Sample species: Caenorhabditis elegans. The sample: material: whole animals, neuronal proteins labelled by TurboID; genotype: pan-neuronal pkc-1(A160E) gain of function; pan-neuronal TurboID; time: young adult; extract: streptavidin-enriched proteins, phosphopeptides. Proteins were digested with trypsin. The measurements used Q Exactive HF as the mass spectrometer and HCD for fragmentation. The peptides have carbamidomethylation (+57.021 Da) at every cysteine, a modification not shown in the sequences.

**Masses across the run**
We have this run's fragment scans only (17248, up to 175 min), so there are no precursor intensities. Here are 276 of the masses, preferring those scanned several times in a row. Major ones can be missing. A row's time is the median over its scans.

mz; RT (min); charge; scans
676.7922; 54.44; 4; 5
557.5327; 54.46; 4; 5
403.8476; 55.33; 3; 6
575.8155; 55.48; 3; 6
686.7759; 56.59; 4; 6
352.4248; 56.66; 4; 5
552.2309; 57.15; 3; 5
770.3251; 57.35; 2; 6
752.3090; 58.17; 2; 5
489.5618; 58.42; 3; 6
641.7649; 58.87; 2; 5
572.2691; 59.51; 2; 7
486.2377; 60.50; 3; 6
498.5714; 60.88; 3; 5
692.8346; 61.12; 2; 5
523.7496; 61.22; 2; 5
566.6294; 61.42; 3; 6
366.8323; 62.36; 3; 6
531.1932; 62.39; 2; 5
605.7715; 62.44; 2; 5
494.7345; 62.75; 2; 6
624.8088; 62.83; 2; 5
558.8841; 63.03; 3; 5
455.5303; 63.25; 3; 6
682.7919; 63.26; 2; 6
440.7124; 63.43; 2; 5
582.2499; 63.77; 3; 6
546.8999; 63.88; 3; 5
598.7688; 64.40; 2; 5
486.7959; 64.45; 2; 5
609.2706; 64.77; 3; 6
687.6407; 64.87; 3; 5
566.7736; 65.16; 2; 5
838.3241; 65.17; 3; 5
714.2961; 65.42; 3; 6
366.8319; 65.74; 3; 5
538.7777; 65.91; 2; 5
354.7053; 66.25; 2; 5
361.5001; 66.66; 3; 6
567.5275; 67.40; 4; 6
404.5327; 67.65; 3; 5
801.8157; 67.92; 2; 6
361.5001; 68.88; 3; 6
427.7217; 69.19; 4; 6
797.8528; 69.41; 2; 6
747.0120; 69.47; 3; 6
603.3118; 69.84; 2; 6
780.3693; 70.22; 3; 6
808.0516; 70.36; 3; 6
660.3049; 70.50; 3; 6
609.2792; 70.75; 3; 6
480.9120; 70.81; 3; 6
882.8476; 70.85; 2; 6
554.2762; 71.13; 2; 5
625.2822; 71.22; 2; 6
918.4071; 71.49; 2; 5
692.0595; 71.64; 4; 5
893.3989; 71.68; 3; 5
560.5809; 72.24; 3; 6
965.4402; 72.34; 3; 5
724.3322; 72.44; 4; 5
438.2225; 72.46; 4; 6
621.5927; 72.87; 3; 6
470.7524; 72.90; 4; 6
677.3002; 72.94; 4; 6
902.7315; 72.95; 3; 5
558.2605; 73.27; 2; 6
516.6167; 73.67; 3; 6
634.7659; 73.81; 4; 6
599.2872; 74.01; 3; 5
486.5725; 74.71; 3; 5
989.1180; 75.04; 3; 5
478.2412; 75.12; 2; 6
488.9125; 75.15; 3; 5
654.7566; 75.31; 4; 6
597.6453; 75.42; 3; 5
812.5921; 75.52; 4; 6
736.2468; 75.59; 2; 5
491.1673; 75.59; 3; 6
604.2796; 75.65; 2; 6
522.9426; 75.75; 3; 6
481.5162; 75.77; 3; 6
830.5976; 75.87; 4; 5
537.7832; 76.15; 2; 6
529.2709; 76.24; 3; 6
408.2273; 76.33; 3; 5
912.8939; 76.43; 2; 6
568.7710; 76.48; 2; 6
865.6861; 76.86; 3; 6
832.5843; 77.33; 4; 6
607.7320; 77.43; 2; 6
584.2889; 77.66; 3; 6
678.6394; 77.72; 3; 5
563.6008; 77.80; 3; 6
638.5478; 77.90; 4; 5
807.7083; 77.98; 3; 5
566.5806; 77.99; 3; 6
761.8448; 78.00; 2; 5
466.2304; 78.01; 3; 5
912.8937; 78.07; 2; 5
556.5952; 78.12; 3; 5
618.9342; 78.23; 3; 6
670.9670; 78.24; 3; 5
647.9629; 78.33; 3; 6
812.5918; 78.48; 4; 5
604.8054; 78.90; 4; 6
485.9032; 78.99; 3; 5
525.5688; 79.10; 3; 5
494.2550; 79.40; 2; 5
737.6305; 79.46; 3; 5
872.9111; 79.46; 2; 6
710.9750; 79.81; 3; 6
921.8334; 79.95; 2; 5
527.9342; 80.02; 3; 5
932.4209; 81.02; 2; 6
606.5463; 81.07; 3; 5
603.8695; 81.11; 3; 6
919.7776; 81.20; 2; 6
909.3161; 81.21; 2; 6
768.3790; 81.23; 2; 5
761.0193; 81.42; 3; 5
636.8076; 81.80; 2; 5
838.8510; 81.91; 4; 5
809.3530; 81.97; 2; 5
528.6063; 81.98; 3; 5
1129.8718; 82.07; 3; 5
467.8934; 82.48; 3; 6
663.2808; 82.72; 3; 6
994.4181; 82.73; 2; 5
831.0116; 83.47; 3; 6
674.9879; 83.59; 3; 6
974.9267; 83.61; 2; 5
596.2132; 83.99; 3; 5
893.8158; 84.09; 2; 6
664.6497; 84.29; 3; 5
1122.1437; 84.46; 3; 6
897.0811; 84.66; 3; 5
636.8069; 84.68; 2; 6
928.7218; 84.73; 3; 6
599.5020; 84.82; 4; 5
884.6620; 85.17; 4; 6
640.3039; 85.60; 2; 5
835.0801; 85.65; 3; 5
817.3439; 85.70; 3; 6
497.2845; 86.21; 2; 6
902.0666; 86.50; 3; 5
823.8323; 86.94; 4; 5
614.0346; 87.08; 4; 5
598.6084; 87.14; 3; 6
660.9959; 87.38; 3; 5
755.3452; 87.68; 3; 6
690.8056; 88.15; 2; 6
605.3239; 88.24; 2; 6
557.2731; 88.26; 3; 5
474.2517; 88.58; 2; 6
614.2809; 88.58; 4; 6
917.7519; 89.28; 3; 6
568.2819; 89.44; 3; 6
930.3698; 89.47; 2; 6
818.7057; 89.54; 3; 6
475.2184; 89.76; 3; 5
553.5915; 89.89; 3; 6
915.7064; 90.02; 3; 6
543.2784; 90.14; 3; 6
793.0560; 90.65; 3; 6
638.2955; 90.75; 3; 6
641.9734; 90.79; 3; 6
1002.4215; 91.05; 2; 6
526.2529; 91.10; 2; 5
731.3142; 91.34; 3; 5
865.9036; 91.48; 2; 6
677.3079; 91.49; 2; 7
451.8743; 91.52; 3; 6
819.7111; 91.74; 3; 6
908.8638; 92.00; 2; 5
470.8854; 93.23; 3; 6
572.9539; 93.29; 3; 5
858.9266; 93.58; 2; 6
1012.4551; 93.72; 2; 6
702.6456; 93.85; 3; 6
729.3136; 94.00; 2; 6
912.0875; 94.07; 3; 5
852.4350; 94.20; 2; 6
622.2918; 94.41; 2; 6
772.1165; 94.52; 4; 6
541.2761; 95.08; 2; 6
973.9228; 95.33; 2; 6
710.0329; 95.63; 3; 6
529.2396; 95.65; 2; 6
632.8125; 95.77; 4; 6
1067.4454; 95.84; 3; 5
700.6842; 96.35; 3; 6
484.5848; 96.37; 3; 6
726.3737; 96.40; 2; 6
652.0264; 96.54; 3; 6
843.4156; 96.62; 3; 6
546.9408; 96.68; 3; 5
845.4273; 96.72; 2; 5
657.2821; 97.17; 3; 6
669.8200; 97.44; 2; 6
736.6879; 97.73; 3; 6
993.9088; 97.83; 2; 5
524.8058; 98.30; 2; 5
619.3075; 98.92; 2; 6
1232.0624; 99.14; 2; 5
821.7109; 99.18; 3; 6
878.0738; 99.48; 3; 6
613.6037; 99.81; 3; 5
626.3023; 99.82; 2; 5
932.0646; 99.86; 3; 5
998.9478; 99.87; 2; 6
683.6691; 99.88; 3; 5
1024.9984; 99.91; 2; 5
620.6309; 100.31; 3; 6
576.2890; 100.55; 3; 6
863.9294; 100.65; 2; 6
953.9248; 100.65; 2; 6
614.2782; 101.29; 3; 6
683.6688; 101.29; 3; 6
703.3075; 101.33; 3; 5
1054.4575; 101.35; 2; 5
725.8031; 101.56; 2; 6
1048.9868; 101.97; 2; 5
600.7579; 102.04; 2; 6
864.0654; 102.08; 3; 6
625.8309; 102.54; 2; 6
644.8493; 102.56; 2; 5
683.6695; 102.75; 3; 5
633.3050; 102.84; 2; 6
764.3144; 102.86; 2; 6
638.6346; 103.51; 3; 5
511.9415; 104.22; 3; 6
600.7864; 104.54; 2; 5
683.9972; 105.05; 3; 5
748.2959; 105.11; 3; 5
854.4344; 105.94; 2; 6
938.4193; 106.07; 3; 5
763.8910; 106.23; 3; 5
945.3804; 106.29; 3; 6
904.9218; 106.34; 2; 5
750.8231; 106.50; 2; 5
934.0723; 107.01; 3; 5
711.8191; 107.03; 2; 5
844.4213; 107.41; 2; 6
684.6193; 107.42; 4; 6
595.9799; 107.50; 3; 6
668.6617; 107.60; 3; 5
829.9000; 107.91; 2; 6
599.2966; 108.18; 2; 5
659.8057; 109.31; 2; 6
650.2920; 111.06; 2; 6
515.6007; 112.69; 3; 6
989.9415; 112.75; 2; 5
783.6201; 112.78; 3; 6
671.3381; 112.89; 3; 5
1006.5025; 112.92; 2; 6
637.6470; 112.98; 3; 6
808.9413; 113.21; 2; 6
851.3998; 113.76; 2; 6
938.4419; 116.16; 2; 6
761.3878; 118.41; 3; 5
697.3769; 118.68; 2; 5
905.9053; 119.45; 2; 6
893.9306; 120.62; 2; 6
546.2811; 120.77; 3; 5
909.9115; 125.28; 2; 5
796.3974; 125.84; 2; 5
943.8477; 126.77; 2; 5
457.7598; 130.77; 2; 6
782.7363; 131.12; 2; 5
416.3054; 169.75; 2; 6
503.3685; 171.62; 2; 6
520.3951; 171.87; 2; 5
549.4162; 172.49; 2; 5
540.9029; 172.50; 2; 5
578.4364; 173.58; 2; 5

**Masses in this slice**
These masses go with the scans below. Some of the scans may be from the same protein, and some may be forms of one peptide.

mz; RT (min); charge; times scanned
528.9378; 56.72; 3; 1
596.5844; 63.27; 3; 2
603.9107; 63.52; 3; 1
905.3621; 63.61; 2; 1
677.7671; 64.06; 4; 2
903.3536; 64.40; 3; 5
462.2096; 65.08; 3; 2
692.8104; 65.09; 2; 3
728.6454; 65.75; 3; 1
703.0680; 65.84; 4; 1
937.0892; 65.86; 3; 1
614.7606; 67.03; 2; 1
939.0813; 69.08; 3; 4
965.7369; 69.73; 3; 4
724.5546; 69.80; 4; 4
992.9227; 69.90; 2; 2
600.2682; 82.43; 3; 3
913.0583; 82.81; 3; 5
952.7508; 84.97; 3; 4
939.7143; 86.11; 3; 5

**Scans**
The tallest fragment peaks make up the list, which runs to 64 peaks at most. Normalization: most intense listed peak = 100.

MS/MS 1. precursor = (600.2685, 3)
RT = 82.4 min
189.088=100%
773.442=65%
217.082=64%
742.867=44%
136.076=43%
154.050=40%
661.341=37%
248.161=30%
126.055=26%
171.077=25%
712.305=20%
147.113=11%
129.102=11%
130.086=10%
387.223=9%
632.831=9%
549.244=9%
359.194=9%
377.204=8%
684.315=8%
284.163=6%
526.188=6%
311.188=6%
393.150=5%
Proposed sequence: SEYGS[Phospho]EGHVPSVIETK
Confidence in the match: 0.90
From: AO13 ankyrin (unc-44, Q17343)
Peak labels: y1-H2O+ (129.102), y1-NH3+ (130.086), immonium Y (136.076), y1+ (147.113), a2+ (189.088), b2+ (217.082), y2+ (248.161), internal VPS (284.163), y3-H2O+ (359.194), y3+ (377.204), y7++ (387.223), y12-H3PO4++ (632.831), y13-H3PO4++ (661.341), y14-H3PO4++ (742.867), y7+ (773.442)

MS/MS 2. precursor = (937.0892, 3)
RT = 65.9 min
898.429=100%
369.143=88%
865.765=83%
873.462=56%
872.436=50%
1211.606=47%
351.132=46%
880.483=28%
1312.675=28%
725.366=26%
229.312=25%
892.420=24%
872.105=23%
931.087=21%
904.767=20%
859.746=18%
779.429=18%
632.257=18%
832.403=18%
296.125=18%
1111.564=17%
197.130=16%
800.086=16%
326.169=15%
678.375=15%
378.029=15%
Proposed sequence: ES[Phospho]PVESEKS[Phospho]VKHTTETTTTTTVTR
Confidence in the match: 0.50
Also possible: ESPVES[Phospho]EKS[Phospho]VKHTTETTTTTTVTR 0.30; ES[Phospho]PVES[Phospho]EKSVKHTTETTTTTTVTR 0.05
From: AO13 ankyrin (unc-44, Q17343)
Peak labels, taking the likeliest candidate: b3-H3PO4+ (296.125), y6+ (678.375), y13++ (725.366), y7+ (779.429), y16-H3PO4++ (873.462), y8+ (880.483), prec-H2O+++ (931.087), y11+ (1211.606), y12+ (1312.675)

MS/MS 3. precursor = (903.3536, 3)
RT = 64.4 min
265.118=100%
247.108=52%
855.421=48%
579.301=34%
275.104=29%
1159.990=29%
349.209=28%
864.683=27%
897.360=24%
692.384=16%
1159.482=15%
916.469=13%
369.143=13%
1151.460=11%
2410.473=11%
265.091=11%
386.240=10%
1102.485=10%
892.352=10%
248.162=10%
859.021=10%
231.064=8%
Proposed sequence: EYDDNDDETRS[Phospho]EAGDSHITETTK
Confidence in the match: 0.55
Also possible: EYDDNDDET[Phospho]RSEAGDSHITETTK 0.30; EYDDNDDETRSEAGDS[Phospho]HITETTK 0.05
From: AO13 ankyrin (unc-44, Q17343)
Peak labels, taking the likeliest candidate: internal DD (231.064), y2+ (248.162), a2+ (265.118), b2-H2O+ (275.104), y3+ (349.209), y5+ (579.301), y6+ (692.384), prec-H2O+++ (897.360), y8+ (916.469), y21-H3PO4++ (1159.482), y21-H3PO4++ 13C (1159.990)

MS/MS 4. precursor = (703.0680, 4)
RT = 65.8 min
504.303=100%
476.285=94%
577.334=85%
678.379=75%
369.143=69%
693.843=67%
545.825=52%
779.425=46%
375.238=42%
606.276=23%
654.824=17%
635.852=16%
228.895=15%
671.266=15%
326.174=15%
Proposed sequence: ES[Phospho]PVESEKSVKHTTET[Phospho]TTTTTVTR
Confidence in the match: 0.10
Also possible: ES[Phospho]PVESEKS[Phospho]VKHTTETTTTTTVTR 0.05; ES[Phospho]PVES[Phospho]EKSVKHTTETTTTTTVTR 0.05; ES[Phospho]PVESEKSVKHTT[Phospho]ETTTTTTVTR 0.05
From: AO13 ankyrin (unc-44, Q17343), if the peptide is right
Peak labels, taking the likeliest candidate: internal PVE (326.174), y3+ (375.238), y4+ (476.285), y5+ (577.334), y6+ (678.379), y7+ (779.425)

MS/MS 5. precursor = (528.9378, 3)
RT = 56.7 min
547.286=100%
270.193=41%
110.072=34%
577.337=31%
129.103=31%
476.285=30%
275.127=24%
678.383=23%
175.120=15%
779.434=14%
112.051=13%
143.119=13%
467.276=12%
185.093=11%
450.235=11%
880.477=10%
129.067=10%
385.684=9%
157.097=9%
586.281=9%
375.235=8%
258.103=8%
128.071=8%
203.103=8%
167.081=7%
Proposed sequence: HHVTETTTTTTVTR
Confidence in the match: 0.99
From: AO13 ankyrin (unc-44, Q17343)
Peak labels: immonium H (110.072), y1+ (175.120), internal TT-H2O (185.093), internal TT (203.103), b2+ (275.127), y3+ (375.235), y4+ (476.285), y5+ (577.337), b5-H2O+ (586.281), y6+ (678.383), y7+ (779.434), y8+ (880.477)

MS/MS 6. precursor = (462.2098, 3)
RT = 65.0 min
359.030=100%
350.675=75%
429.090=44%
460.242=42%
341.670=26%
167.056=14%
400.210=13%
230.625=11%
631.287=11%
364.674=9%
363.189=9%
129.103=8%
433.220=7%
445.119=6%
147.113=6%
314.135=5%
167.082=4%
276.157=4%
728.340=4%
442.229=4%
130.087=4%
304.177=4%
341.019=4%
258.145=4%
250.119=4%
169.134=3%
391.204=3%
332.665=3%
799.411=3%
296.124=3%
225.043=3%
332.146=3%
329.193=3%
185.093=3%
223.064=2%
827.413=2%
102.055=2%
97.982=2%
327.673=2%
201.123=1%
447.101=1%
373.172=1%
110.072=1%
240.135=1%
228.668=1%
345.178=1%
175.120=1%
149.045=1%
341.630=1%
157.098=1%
Proposed sequence: RFEES[Phospho]PVPSEK
Confidence in the match: 0.99
From: AO13 ankyrin (unc-44, Q17343)
Peak labels: immonium E (102.055), y1-H2O+ (129.103), y1-NH3+ (130.087), y1+ (147.113), y4++ (230.625), y2-H2O+ (258.145), y2+ (276.157), internal PSE-H2O (296.124), b2+ (304.177), internal PSE (314.135), y3-H2O+ (345.178), y3+ (363.189), b6-H3PO4++ (364.674), b3+ (433.220), y4-H2O+ (442.229), y4+ (460.242), b5-H3PO4+ (631.287), b6-H3PO4+ (728.340), b7-H3PO4+ (827.413)

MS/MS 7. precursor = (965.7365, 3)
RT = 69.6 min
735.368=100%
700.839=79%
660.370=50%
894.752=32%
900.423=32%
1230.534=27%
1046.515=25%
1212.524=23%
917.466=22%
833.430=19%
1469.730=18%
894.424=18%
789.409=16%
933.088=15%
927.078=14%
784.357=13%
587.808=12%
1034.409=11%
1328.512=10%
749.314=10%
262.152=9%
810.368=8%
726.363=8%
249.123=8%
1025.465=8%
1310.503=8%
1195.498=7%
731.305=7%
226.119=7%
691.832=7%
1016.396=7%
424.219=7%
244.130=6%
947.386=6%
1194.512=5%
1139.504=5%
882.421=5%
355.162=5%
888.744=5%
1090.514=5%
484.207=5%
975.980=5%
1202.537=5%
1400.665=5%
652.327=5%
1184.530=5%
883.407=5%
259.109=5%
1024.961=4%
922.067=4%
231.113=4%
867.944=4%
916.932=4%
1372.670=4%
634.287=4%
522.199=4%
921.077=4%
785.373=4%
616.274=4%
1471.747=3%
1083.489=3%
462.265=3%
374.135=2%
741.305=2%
Proposed sequence: EFDKNDSES[Phospho]PVPS[Phospho]EKEQEPTTVSR
Confidence in the match: 0.95
Also possible: EFDKNDS[Phospho]ESPVPS[Phospho]EKEQEPTTVSR 0.05
From: AO13 ankyrin (unc-44, Q17343)
Peak labels, taking the likeliest candidate: internal DK (244.130), a2+ (249.123), b2-H2O+ (259.109), y2+ (262.152), internal QEP (355.162), b3-H2O+ (374.135), y4+ (462.265), internal EQEP (484.207), internal PS[Phospho]EK (522.199), y10++ (587.808), b5-H2O+ (616.274), b5+ (634.287), y11++ (652.327), y6+ (660.370), b6-H2O+ (731.305), y13-H3PO4++ (735.368), b6+ (749.314), y13++ (784.357), y7+ (789.409), y15-H3PO4++ (833.430), y15++ (882.421), y16-H3PO4++ (916.932), y8+ (917.466), prec-H3PO4+++ (933.088), b8-H2O+ (947.386), y18-H3PO4++ (1024.961), y18-H3PO4++ 13C (1025.465), b9-H3PO4+ (1034.409), y9+ (1046.515), y20-H3PO4++ (1139.504), b11-H3PO4+ (1230.534), b11-H2O+ (1310.503), b11+ (1328.512), y12-H3PO4+ (1372.670), y13-H3PO4+ (1469.730)

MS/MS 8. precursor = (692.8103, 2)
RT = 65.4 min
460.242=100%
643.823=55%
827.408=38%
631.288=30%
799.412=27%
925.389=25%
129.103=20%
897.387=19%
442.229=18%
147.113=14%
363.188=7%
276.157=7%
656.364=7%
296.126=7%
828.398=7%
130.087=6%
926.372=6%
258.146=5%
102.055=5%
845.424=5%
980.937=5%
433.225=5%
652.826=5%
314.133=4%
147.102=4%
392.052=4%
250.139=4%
The same neutral mass as scan 6, at another charge and at about the same time. Shared peaks include that scan's b3+, y1+, y2+, y3+ and y4+.
Proposed sequence: RFEES[Phospho]PVPSEK
Confidence in the match: 0.99
From: AO13 ankyrin (unc-44, Q17343)
Peak labels: immonium E (102.055), y1-H2O+ (129.103), y1-NH3+ (130.087), y1+ (147.113), y2-H2O+ (258.146), y2+ (276.157), y3+ (363.188), b3+ (433.225), y4-H2O+ (442.229), y4+ (460.242), b5-H3PO4+ (631.288), prec-H3PO4++ (643.823), y6+ (656.364), b7-H3PO4+ (827.408), a7+ (897.387), b7+ (925.389)

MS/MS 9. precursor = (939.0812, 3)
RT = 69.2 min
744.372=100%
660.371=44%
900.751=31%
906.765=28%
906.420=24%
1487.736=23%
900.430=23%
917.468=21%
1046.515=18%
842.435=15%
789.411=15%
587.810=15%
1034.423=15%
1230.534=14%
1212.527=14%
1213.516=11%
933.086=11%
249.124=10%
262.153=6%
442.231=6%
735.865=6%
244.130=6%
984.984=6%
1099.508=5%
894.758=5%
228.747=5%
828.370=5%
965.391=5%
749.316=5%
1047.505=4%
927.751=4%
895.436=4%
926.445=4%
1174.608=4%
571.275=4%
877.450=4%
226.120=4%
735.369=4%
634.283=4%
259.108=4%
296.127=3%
Relative to scan 7, the neutral mass is about 79.97 Da lighter. The peaks in common include scan 7's b5+, b6+, y2+, y6+, y7+, y8+, y9+ and y10++. Moved by the same mass, divided by the ion's charge: that scan's y13++ to 744.372, y15++ to 842.435.
Proposed sequence: EFDKNDSES[Phospho]PVPSEKEQEPTTVSR
Confidence in the match: 0.95
From: AO13 ankyrin (unc-44, Q17343)
Peak labels: internal DK (244.130), a2+ (249.124), b2-H2O+ (259.108), y2+ (262.153), internal PSEK (442.231), internal PSEKE (571.275), y10++ (587.810), b5+ (634.283), y6+ (660.371), y13-H2O++ (735.369), y13-NH3++ (735.865), y13++ (744.372), b6+ (749.316), y7+ (789.411), y15++ (842.435), y8-NH3+ (900.430), prec-H3PO4+++ (906.420), y8+ (917.468), prec-H2O+++ (933.086), b8+ (965.391), y18-H3PO4++ (984.984), b9-H3PO4+ (1034.423), y9+ (1046.515), y20-H3PO4++ (1099.508), y10+ (1174.608), b11-H3PO4+ (1230.534), y13+ (1487.736)

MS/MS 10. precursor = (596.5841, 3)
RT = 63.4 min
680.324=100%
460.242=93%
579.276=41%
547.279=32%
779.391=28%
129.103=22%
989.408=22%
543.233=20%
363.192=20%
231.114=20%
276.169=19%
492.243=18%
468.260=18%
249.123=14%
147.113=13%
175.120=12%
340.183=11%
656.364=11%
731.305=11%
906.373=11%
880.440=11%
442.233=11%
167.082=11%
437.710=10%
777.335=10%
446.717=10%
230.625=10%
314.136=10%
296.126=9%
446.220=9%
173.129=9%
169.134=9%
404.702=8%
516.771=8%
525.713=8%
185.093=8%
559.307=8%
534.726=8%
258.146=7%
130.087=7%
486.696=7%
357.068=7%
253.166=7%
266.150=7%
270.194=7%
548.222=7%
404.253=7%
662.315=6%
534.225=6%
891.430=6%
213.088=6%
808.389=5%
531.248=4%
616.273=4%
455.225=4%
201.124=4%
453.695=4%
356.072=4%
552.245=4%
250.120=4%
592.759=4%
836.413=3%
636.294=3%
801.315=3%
Against scan 9, the neutral mass is about 1027.49 Da lighter. Moved by the same mass, divided by the ion's charge: that scan's y10+ to 147.113 (y1+ here), y13+ to 460.242 (y4+ here), y13++ to 230.625 (y4++ here).
Proposed sequence: EFDKNDSES[Phospho]PVPSEK
Confidence in the match: 0.80
Also possible: EFDKNDS[Phospho]ESPVPSEK 0.10
From: AO13 ankyrin (unc-44, Q17343)
Peak labels, taking the likeliest candidate: y1-H2O+ (129.103), y1-NH3+ (130.087), y1+ (147.113), y4++ (230.625), a2+ (249.123), y2-H2O+ (258.146), internal PSE-H2O (296.126), internal PSE (314.136), y3+ (363.192), y4-H2O+ (442.233), y4+ (460.242), y5+ (559.307), b5-H2O+ (616.273), y6+ (656.364), b6-H2O+ (731.305)

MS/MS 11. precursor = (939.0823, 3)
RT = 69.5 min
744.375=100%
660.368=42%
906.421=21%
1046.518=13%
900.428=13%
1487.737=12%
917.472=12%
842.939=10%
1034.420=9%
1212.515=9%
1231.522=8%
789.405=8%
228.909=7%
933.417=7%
The same precursor as scan 9 and at about the same time. The peaks in common include that scan's y6+, y7+, y8+, y9+, y13+ and y13++.
Proposed sequence: EFDKNDSES[Phospho]PVPSEKEQEPTTVSR
Confidence in the match: 0.75
Also possible: EFDKNDS[Phospho]ESPVPSEKEQEPTTVSR 0.15
From: AO13 ankyrin (unc-44, Q17343)
Peak labels, taking the likeliest candidate: y6+ (660.368), y13++ (744.375), y7+ (789.405), prec-H3PO4+++ (906.421), y8+ (917.472), prec-NH3+++ (933.417), b9-H3PO4+ (1034.420), y9+ (1046.518), y13+ (1487.737)

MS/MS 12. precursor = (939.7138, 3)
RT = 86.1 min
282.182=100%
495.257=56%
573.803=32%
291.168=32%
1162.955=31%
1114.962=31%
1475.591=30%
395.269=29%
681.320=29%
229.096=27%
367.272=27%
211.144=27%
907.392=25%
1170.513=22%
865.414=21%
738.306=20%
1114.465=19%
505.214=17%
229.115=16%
Proposed sequence: APLLTEQQHQPES[Phospho]GEES[Phospho]DGEGFGSK
Confidence in the match: 0.85
From: AO13 ankyrin (unc-44, Q17343)
Peak labels: internal PL (211.144), b3+ (282.182), y3+ (291.168), a4+ (367.272), b4+ (395.269), y5+ (495.257), b10++ (573.803), y7+ (681.320), y21-H3PO4++ (1162.955)

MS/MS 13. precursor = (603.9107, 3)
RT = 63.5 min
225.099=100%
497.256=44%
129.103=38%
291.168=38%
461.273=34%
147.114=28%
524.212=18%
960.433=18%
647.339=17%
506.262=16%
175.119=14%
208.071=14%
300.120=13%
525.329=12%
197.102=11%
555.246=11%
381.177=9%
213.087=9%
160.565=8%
Proposed sequence: SHPDSVEES[Phospho]DGEGLGSK
Confidence in the match: 0.85
From: AO13 ankyrin (unc-44, Q17343)
Peak labels: y1-H2O+ (129.103), y1+ (147.114), a2+ (197.102), internal PD (213.087), b2+ (225.099), y3+ (291.168), internal PDS (300.120), y5+ (461.273), b5+ (524.212), y7+ (647.339), y10-H3PO4+ (960.433)

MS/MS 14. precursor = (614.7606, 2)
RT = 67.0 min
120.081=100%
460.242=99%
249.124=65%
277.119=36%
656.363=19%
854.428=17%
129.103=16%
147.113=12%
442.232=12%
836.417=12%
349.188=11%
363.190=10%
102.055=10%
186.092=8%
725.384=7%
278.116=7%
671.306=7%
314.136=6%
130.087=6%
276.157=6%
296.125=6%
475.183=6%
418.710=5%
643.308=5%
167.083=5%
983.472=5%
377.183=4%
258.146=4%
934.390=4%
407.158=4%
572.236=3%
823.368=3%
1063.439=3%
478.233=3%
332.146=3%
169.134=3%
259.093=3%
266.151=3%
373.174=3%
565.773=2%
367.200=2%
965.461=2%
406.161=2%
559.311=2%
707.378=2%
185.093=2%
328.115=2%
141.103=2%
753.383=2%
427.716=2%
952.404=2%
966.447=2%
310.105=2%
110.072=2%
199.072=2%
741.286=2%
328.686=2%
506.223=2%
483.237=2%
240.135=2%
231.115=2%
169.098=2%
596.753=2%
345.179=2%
Compared with scan 8, this peptide measures about 156.10 Da lighter. Recurring here: that scan's y1+, y2+, y3+, y4+ and y6+. Shifted by that mass: that scan's b3+ to 277.119 (b2+ here).
Proposed sequence: FEES[Phospho]PVPSEK
Confidence in the match: 0.99
From: AO13 ankyrin (unc-44, Q17343)
Peak labels: immonium E (102.055), immonium F (120.081), y1-H2O+ (129.103), y1-NH3+ (130.087), y1+ (147.113), internal PS-H2O (167.083), internal PS (185.093), a2+ (249.124), y2-H2O+ (258.146), internal EE (259.093), y2+ (276.157), b2+ (277.119), internal PSE-H2O (296.125), internal PSE (314.136), y6++ (328.686), y3-H2O+ (345.179), y3+ (363.190), b3+ (406.161), y8-H3PO4++ (427.716), y4-H2O+ (442.232), y4+ (460.242), b4-H3PO4+ (475.183), y5+ (559.311), prec-H3PO4++ (565.773), b5-H3PO4+ (572.236), y6+ (656.363), b6-H3PO4+ (671.306), y7-H3PO4+ (725.384), y7+ (823.368), y8-H3PO4+ (854.428), y8-H2O+ (934.390), y8+ (952.404), y9-H3PO4+ (983.472), y9-H2O+ (1063.439)

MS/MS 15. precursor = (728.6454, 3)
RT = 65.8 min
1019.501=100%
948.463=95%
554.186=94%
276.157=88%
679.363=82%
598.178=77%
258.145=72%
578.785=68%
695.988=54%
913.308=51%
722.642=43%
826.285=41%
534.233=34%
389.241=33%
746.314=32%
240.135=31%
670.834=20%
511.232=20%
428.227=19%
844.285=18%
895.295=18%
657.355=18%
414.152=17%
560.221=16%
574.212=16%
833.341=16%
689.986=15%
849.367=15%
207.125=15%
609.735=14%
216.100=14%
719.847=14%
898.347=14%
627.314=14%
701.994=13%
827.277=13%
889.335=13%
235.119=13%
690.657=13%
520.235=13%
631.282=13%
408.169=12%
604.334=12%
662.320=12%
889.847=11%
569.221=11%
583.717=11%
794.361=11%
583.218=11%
Proposed sequence: EERS[Phospho]FDSPHASEQSQIEK
Confidence in the match: 0.99
From: AO13 ankyrin (unc-44, Q17343)
Peak labels: internal PH-CO (207.125), internal QS (216.100), internal PH (235.119), y2-H2O+ (258.145), y2+ (276.157), y3+ (389.241), b9-H3PO4++ (534.233), b9-H2O++ (574.212), y10++ (578.785), b9++ (583.218), b9++ 13C (583.717), y5+ (604.334), b10-H2O++ (609.735), y11++ (627.314), b5-H3PO4+ (631.282), y12-NH3++ (662.320), y12++ (670.834), prec-H3PO4+++ (695.988), prec-H2O+++ (722.642), b6-H3PO4+ (746.314), b6-H2O+ (826.285), b7-H3PO4+ (833.341), b6+ (844.285), b15-H3PO4++ (849.367), b15-H2O++ (889.335), b15-NH3++ (889.847), b15++ (898.347), b7-H2O+ (913.308), y8+ (948.463), y9+ (1019.501)

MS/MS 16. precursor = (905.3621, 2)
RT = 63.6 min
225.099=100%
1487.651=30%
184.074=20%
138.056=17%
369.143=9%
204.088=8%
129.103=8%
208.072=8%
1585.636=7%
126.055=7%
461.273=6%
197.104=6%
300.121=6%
Proposed sequence: SHPDSVEES[Phospho]DGEGLGSK
Confidence in the match: 0.30
Also possible: SHPDS[Phospho]VEESDGEGLGSK 0.25
From: AO13 ankyrin (unc-44, Q17343), if the peptide is right
Peak labels, taking the likeliest candidate: y1-H2O+ (129.103), a2+ (197.104), b2+ (225.099), internal PDS (300.121), y5+ (461.273), y15-H3PO4+ (1487.651), y15+ (1585.636)

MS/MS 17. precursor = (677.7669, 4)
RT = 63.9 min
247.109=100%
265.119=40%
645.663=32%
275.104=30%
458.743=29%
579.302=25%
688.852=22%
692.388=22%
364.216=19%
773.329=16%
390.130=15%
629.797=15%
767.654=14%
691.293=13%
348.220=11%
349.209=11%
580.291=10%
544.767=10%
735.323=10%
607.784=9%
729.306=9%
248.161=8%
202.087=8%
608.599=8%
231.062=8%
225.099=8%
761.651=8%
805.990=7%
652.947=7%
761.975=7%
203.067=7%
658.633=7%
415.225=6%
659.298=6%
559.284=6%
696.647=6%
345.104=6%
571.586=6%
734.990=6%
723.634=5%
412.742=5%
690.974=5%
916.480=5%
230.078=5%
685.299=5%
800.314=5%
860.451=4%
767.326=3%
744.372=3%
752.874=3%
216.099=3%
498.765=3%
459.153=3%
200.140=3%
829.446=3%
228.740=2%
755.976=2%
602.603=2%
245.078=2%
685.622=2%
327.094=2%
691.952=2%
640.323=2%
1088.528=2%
Proposed sequence: EYDDNDDETRS[Phospho]EAGDSHITETTK
Confidence in the match: 0.60
Also possible: EYDDNDDET[Phospho]RSEAGDSHITETTK 0.35
From: AO13 ankyrin (unc-44, Q17343)
Peak labels, taking the likeliest candidate: internal DS (203.067), internal SH (225.099), internal DN (230.078), internal DD (231.062), internal DE (245.078), y2+ (248.161), a2+ (265.119), b2-H2O+ (275.104), internal DDN (345.104), y3+ (349.209), b3-H2O+ (390.130), y7++ (415.225), y8++ (458.743), y10++ (544.767), y15+++ (571.586), y5+ (579.302), y11++ (580.291), y17+++ (652.947), y18+++ (691.293), y6+ (692.388), y19+++ (729.306), y20+++ (767.654), y21+++ (805.990), y7+ (829.446), y8+ (916.480), y10+ (1088.528)

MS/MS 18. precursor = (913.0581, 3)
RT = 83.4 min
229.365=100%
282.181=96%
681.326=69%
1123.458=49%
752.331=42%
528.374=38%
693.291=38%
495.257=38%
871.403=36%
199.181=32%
Proposed sequence: APLLTEQQHQPESGEES[Phospho]DGEGFGSK
Confidence in the match: 0.30
Also possible: APLLTEQQHQPES[Phospho]GEESDGEGFGSK 0.20; APLLT[Phospho]EQQHQPESGEESDGEGFGSK 0.10
From: AO13 ankyrin (unc-44, Q17343), if the peptide is right
Peak labels, taking the likeliest candidate: b3+ (282.181), y5+ (495.257), y7+ (681.326), y11-H3PO4+ (1123.458)

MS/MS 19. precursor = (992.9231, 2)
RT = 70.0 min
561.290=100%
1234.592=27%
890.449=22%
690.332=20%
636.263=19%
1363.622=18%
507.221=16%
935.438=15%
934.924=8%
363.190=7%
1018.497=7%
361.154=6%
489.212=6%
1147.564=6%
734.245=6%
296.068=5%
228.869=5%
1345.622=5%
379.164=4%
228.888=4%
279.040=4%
Proposed sequence: QS[Phospho]PTQESEQSLEPTSEK
Confidence in the match: 0.90
Also possible: QSPT[Phospho]QESEQSLEPTSEK 0.05
From: AO13 ankyrin (unc-44, Q17343)
Peak labels, taking the likeliest candidate: b2-NH3+ (279.040), b2+ (296.068), y3+ (363.190), y5+ (561.290), y6+ (690.332), b6-NH3+ (734.245), y8+ (890.449), y9+ (1018.497), y10+ (1147.564), y11+ (1234.592), y12-H2O+ (1345.622), y12+ (1363.622)

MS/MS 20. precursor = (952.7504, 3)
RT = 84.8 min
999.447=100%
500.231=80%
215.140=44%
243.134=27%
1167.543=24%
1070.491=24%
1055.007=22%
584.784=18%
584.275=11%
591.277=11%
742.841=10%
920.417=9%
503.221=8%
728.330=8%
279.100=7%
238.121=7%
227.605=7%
Proposed sequence: ELYDEPEKGNVTFS[Phospho]PAPSSHAESER
Confidence in the match: 0.75
Also possible: ELYDEPEKGNVT[Phospho]FSPAPSSHAESER 0.15
From: AO13 ankyrin (unc-44, Q17343)
Peak labels, taking the likeliest candidate: a2+ (215.140), b2+ (243.134), internal YD (279.100), y9++ (500.231), b4-H2O+ (503.221), y11++ (584.275), y5+ (591.277), y6+ (728.330), y14-H3PO4++ (742.841), y9+ (999.447), y20-H3PO4++ (1055.007), y10+ (1070.491), y11+ (1167.543)

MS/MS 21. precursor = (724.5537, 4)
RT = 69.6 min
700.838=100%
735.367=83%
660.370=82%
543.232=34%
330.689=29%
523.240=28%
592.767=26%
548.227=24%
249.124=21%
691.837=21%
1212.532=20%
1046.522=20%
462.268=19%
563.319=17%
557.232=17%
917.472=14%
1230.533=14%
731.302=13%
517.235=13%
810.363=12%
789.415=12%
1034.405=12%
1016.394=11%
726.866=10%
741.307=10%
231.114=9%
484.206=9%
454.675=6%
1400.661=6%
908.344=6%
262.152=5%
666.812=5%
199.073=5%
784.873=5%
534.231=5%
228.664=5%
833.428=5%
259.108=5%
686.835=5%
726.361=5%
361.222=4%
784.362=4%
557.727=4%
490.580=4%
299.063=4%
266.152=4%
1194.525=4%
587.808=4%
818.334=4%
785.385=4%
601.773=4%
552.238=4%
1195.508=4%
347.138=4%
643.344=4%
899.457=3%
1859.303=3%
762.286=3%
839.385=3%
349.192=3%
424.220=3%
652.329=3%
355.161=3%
Same neutral mass as scan 7, at another charge and at about the same time. Shared peaks include scan 7's y4+, y6+, y7+, y8+, y9+, y10++, y11++ and y13++.
Proposed sequence: EFDKNDSES[Phospho]PVPS[Phospho]EKEQEPTTVSR
Confidence in the match: 0.75
Also possible: EFDKNDS[Phospho]ESPVPS[Phospho]EKEQEPTTVSR 0.20
From: AO13 ankyrin (unc-44, Q17343)
Peak labels, taking the likeliest candidate: a2+ (249.124), b2-H2O+ (259.108), y2+ (262.152), y6++ (330.689), internal QEP (355.161), y3+ (361.222), y4+ (462.268), internal EQEP (484.206), y13+++ (523.240), y5+ (563.319), y10++ (587.808), y6-NH3+ (643.344), y11++ (652.329), y6+ (660.370), y12-H3PO4++ (686.835), b6-H2O+ (731.302), y13-H3PO4++ (735.367), y13++ (784.362), y7+ (789.415), b7-H2O+ (818.334), y15-H3PO4++ (833.428), y8-H2O+ (899.457), y8+ (917.472), b9-H3PO4+ (1034.405), y9+ (1046.522), b11-H3PO4+ (1230.533)

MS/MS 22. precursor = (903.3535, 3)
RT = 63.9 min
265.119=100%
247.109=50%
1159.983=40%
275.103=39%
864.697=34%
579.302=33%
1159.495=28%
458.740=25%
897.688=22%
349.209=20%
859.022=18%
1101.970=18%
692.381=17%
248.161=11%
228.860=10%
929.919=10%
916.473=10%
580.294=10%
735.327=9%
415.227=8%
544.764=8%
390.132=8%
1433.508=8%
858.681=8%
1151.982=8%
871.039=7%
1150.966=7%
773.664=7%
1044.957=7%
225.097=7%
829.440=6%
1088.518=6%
Proposed sequence: EYDDNDDETRS[Phospho]EAGDSHITETTK
Confidence in the match: 0.65
Also possible: EYDDNDDET[Phospho]RSEAGDSHITETTK 0.35
From: AO13 ankyrin (unc-44, Q17343)
Peak labels, taking the likeliest candidate: internal SH (225.097), y2+ (248.161), a2+ (265.119), b2-H2O+ (275.103), y3+ (349.209), b3-H2O+ (390.132), y7++ (415.227), y8++ (458.740), y10++ (544.764), y5+ (579.302), y6+ (692.381), y7+ (829.440), prec-NH3+++ (897.688), y8+ (916.473), y17-H3PO4++ (929.919), y10+ (1088.518), y20-H3PO4++ (1101.970), y20++ (1150.966), y21-H3PO4++ (1159.495)

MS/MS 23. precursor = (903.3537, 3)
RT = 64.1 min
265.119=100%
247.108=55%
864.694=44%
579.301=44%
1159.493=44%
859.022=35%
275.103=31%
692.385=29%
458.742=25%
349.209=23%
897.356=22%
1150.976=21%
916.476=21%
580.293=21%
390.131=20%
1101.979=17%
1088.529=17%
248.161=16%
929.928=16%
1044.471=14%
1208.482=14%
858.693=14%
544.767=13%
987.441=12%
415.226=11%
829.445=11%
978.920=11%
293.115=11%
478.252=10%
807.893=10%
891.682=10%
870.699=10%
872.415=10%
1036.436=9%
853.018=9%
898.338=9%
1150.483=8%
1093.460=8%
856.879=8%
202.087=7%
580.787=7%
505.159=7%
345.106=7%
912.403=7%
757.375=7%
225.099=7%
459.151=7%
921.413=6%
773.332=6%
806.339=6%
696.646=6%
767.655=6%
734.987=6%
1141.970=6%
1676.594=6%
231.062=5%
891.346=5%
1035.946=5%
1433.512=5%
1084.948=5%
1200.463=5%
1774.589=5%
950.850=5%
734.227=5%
Proposed sequence: EYDDNDDETRS[Phospho]EAGDSHITETTK
Confidence in the match: 0.80
Also possible: EYDDNDDET[Phospho]RSEAGDSHITETTK 0.20
From: AO13 ankyrin (unc-44, Q17343)
Peak labels, taking the likeliest candidate: internal SH (225.099), internal DD (231.062), y2+ (248.161), a2+ (265.119), b2-H2O+ (275.103), b2+ (293.115), internal DDN (345.106), y3+ (349.209), b3-H2O+ (390.131), y7++ (415.226), y8++ (458.742), y4+ (478.252), b4-H2O+ (505.159), y10++ (544.767), y5+ (579.301), y11++ (580.293), y6+ (692.385), b6-H2O+ (734.227), y14-H3PO4++ (757.375), y15-H3PO4++ (807.893), y7+ (829.445), y15++ (856.879), prec-H3PO4+++ (870.699), y16-H3PO4++ (872.415), prec-H2O+++ (897.356), y16-H2O++ (912.403), y8+ (916.476), y16++ (921.413), y17-H3PO4++ (929.928), y17++ (978.920), y18-H3PO4++ (987.441), y18++ (1036.436), y19-H3PO4++ (1044.471), y19-NH3++ (1084.948), y10+ (1088.529), y19++ (1093.460), y20-H3PO4++ (1101.979), y20-H2O++ (1141.970), y20++ (1150.976), y21-H3PO4++ (1159.493), y21++ (1208.482), b15-H2O+ (1774.589)

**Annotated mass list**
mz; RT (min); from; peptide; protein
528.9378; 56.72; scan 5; HHVTETTTTTTVTR; unc-44
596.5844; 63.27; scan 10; EFDKNDSES[Phospho]PVPSEK (site uncertain); unc-44
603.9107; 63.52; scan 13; SHPDSVEES[Phospho]DGEGLGSK; unc-44
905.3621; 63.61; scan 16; SHPDSVEES[Phospho]DGEGLGSK (only a guess); unc-44, if the peptide is right
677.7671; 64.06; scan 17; EYDDNDDETRS[Phospho]EAGDSHITETTK (site uncertain); unc-44
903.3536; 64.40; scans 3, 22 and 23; EYDDNDDETRS[Phospho]EAGDSHITETTK (site uncertain); unc-44
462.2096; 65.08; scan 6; RFEES[Phospho]PVPSEK; unc-44
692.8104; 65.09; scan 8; RFEES[Phospho]PVPSEK; unc-44
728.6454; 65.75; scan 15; EERS[Phospho]FDSPHASEQSQIEK; unc-44
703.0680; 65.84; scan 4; ES[Phospho]PVESEKSVKHTTET[Phospho]TTTTTVTR (only a guess); unc-44, if the peptide is right
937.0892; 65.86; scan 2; ES[Phospho]PVESEKS[Phospho]VKHTTETTTTTTVTR (site uncertain); unc-44
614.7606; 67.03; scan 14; FEES[Phospho]PVPSEK; unc-44
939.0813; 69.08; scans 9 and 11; EFDKNDSES[Phospho]PVPSEKEQEPTTVSR; unc-44
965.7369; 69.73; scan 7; EFDKNDSES[Phospho]PVPS[Phospho]EKEQEPTTVSR (site uncertain); unc-44
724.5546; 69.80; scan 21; EFDKNDSES[Phospho]PVPS[Phospho]EKEQEPTTVSR (site uncertain); unc-44
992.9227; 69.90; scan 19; QS[Phospho]PTQESEQSLEPTSEK (site uncertain); unc-44
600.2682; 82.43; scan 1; SEYGS[Phospho]EGHVPSVIETK; unc-44
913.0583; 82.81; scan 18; APLLTEQQHQPESGEES[Phospho]DGEGFGSK (only a guess); unc-44, if the peptide is right
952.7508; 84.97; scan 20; ELYDEPEKGNVTFS[Phospho]PAPSSHAESER (site uncertain); unc-44
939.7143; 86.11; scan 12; APLLTEQQHQPES[Phospho]GEES[Phospho]DGEGFGSK; unc-44

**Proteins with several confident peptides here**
- Scans 1, 2, 3, 5, 6, 7, 8, 9, 10, 11, 12, 13, 14, 15, 17, 19, 20, 21, 22 and 23: 13 peptides of AO13 ankyrin (unc-44, Q17343). These scans cover residues 2475-2491, 2622-2646, 2703-2719, 3086-3101, 3324-3348, 3391-3414, 3473-3495, 3602-3625, 3796-3820 and 3872-3889 of its 6994 residues. Scans 4, 16 and 18 may belong here too.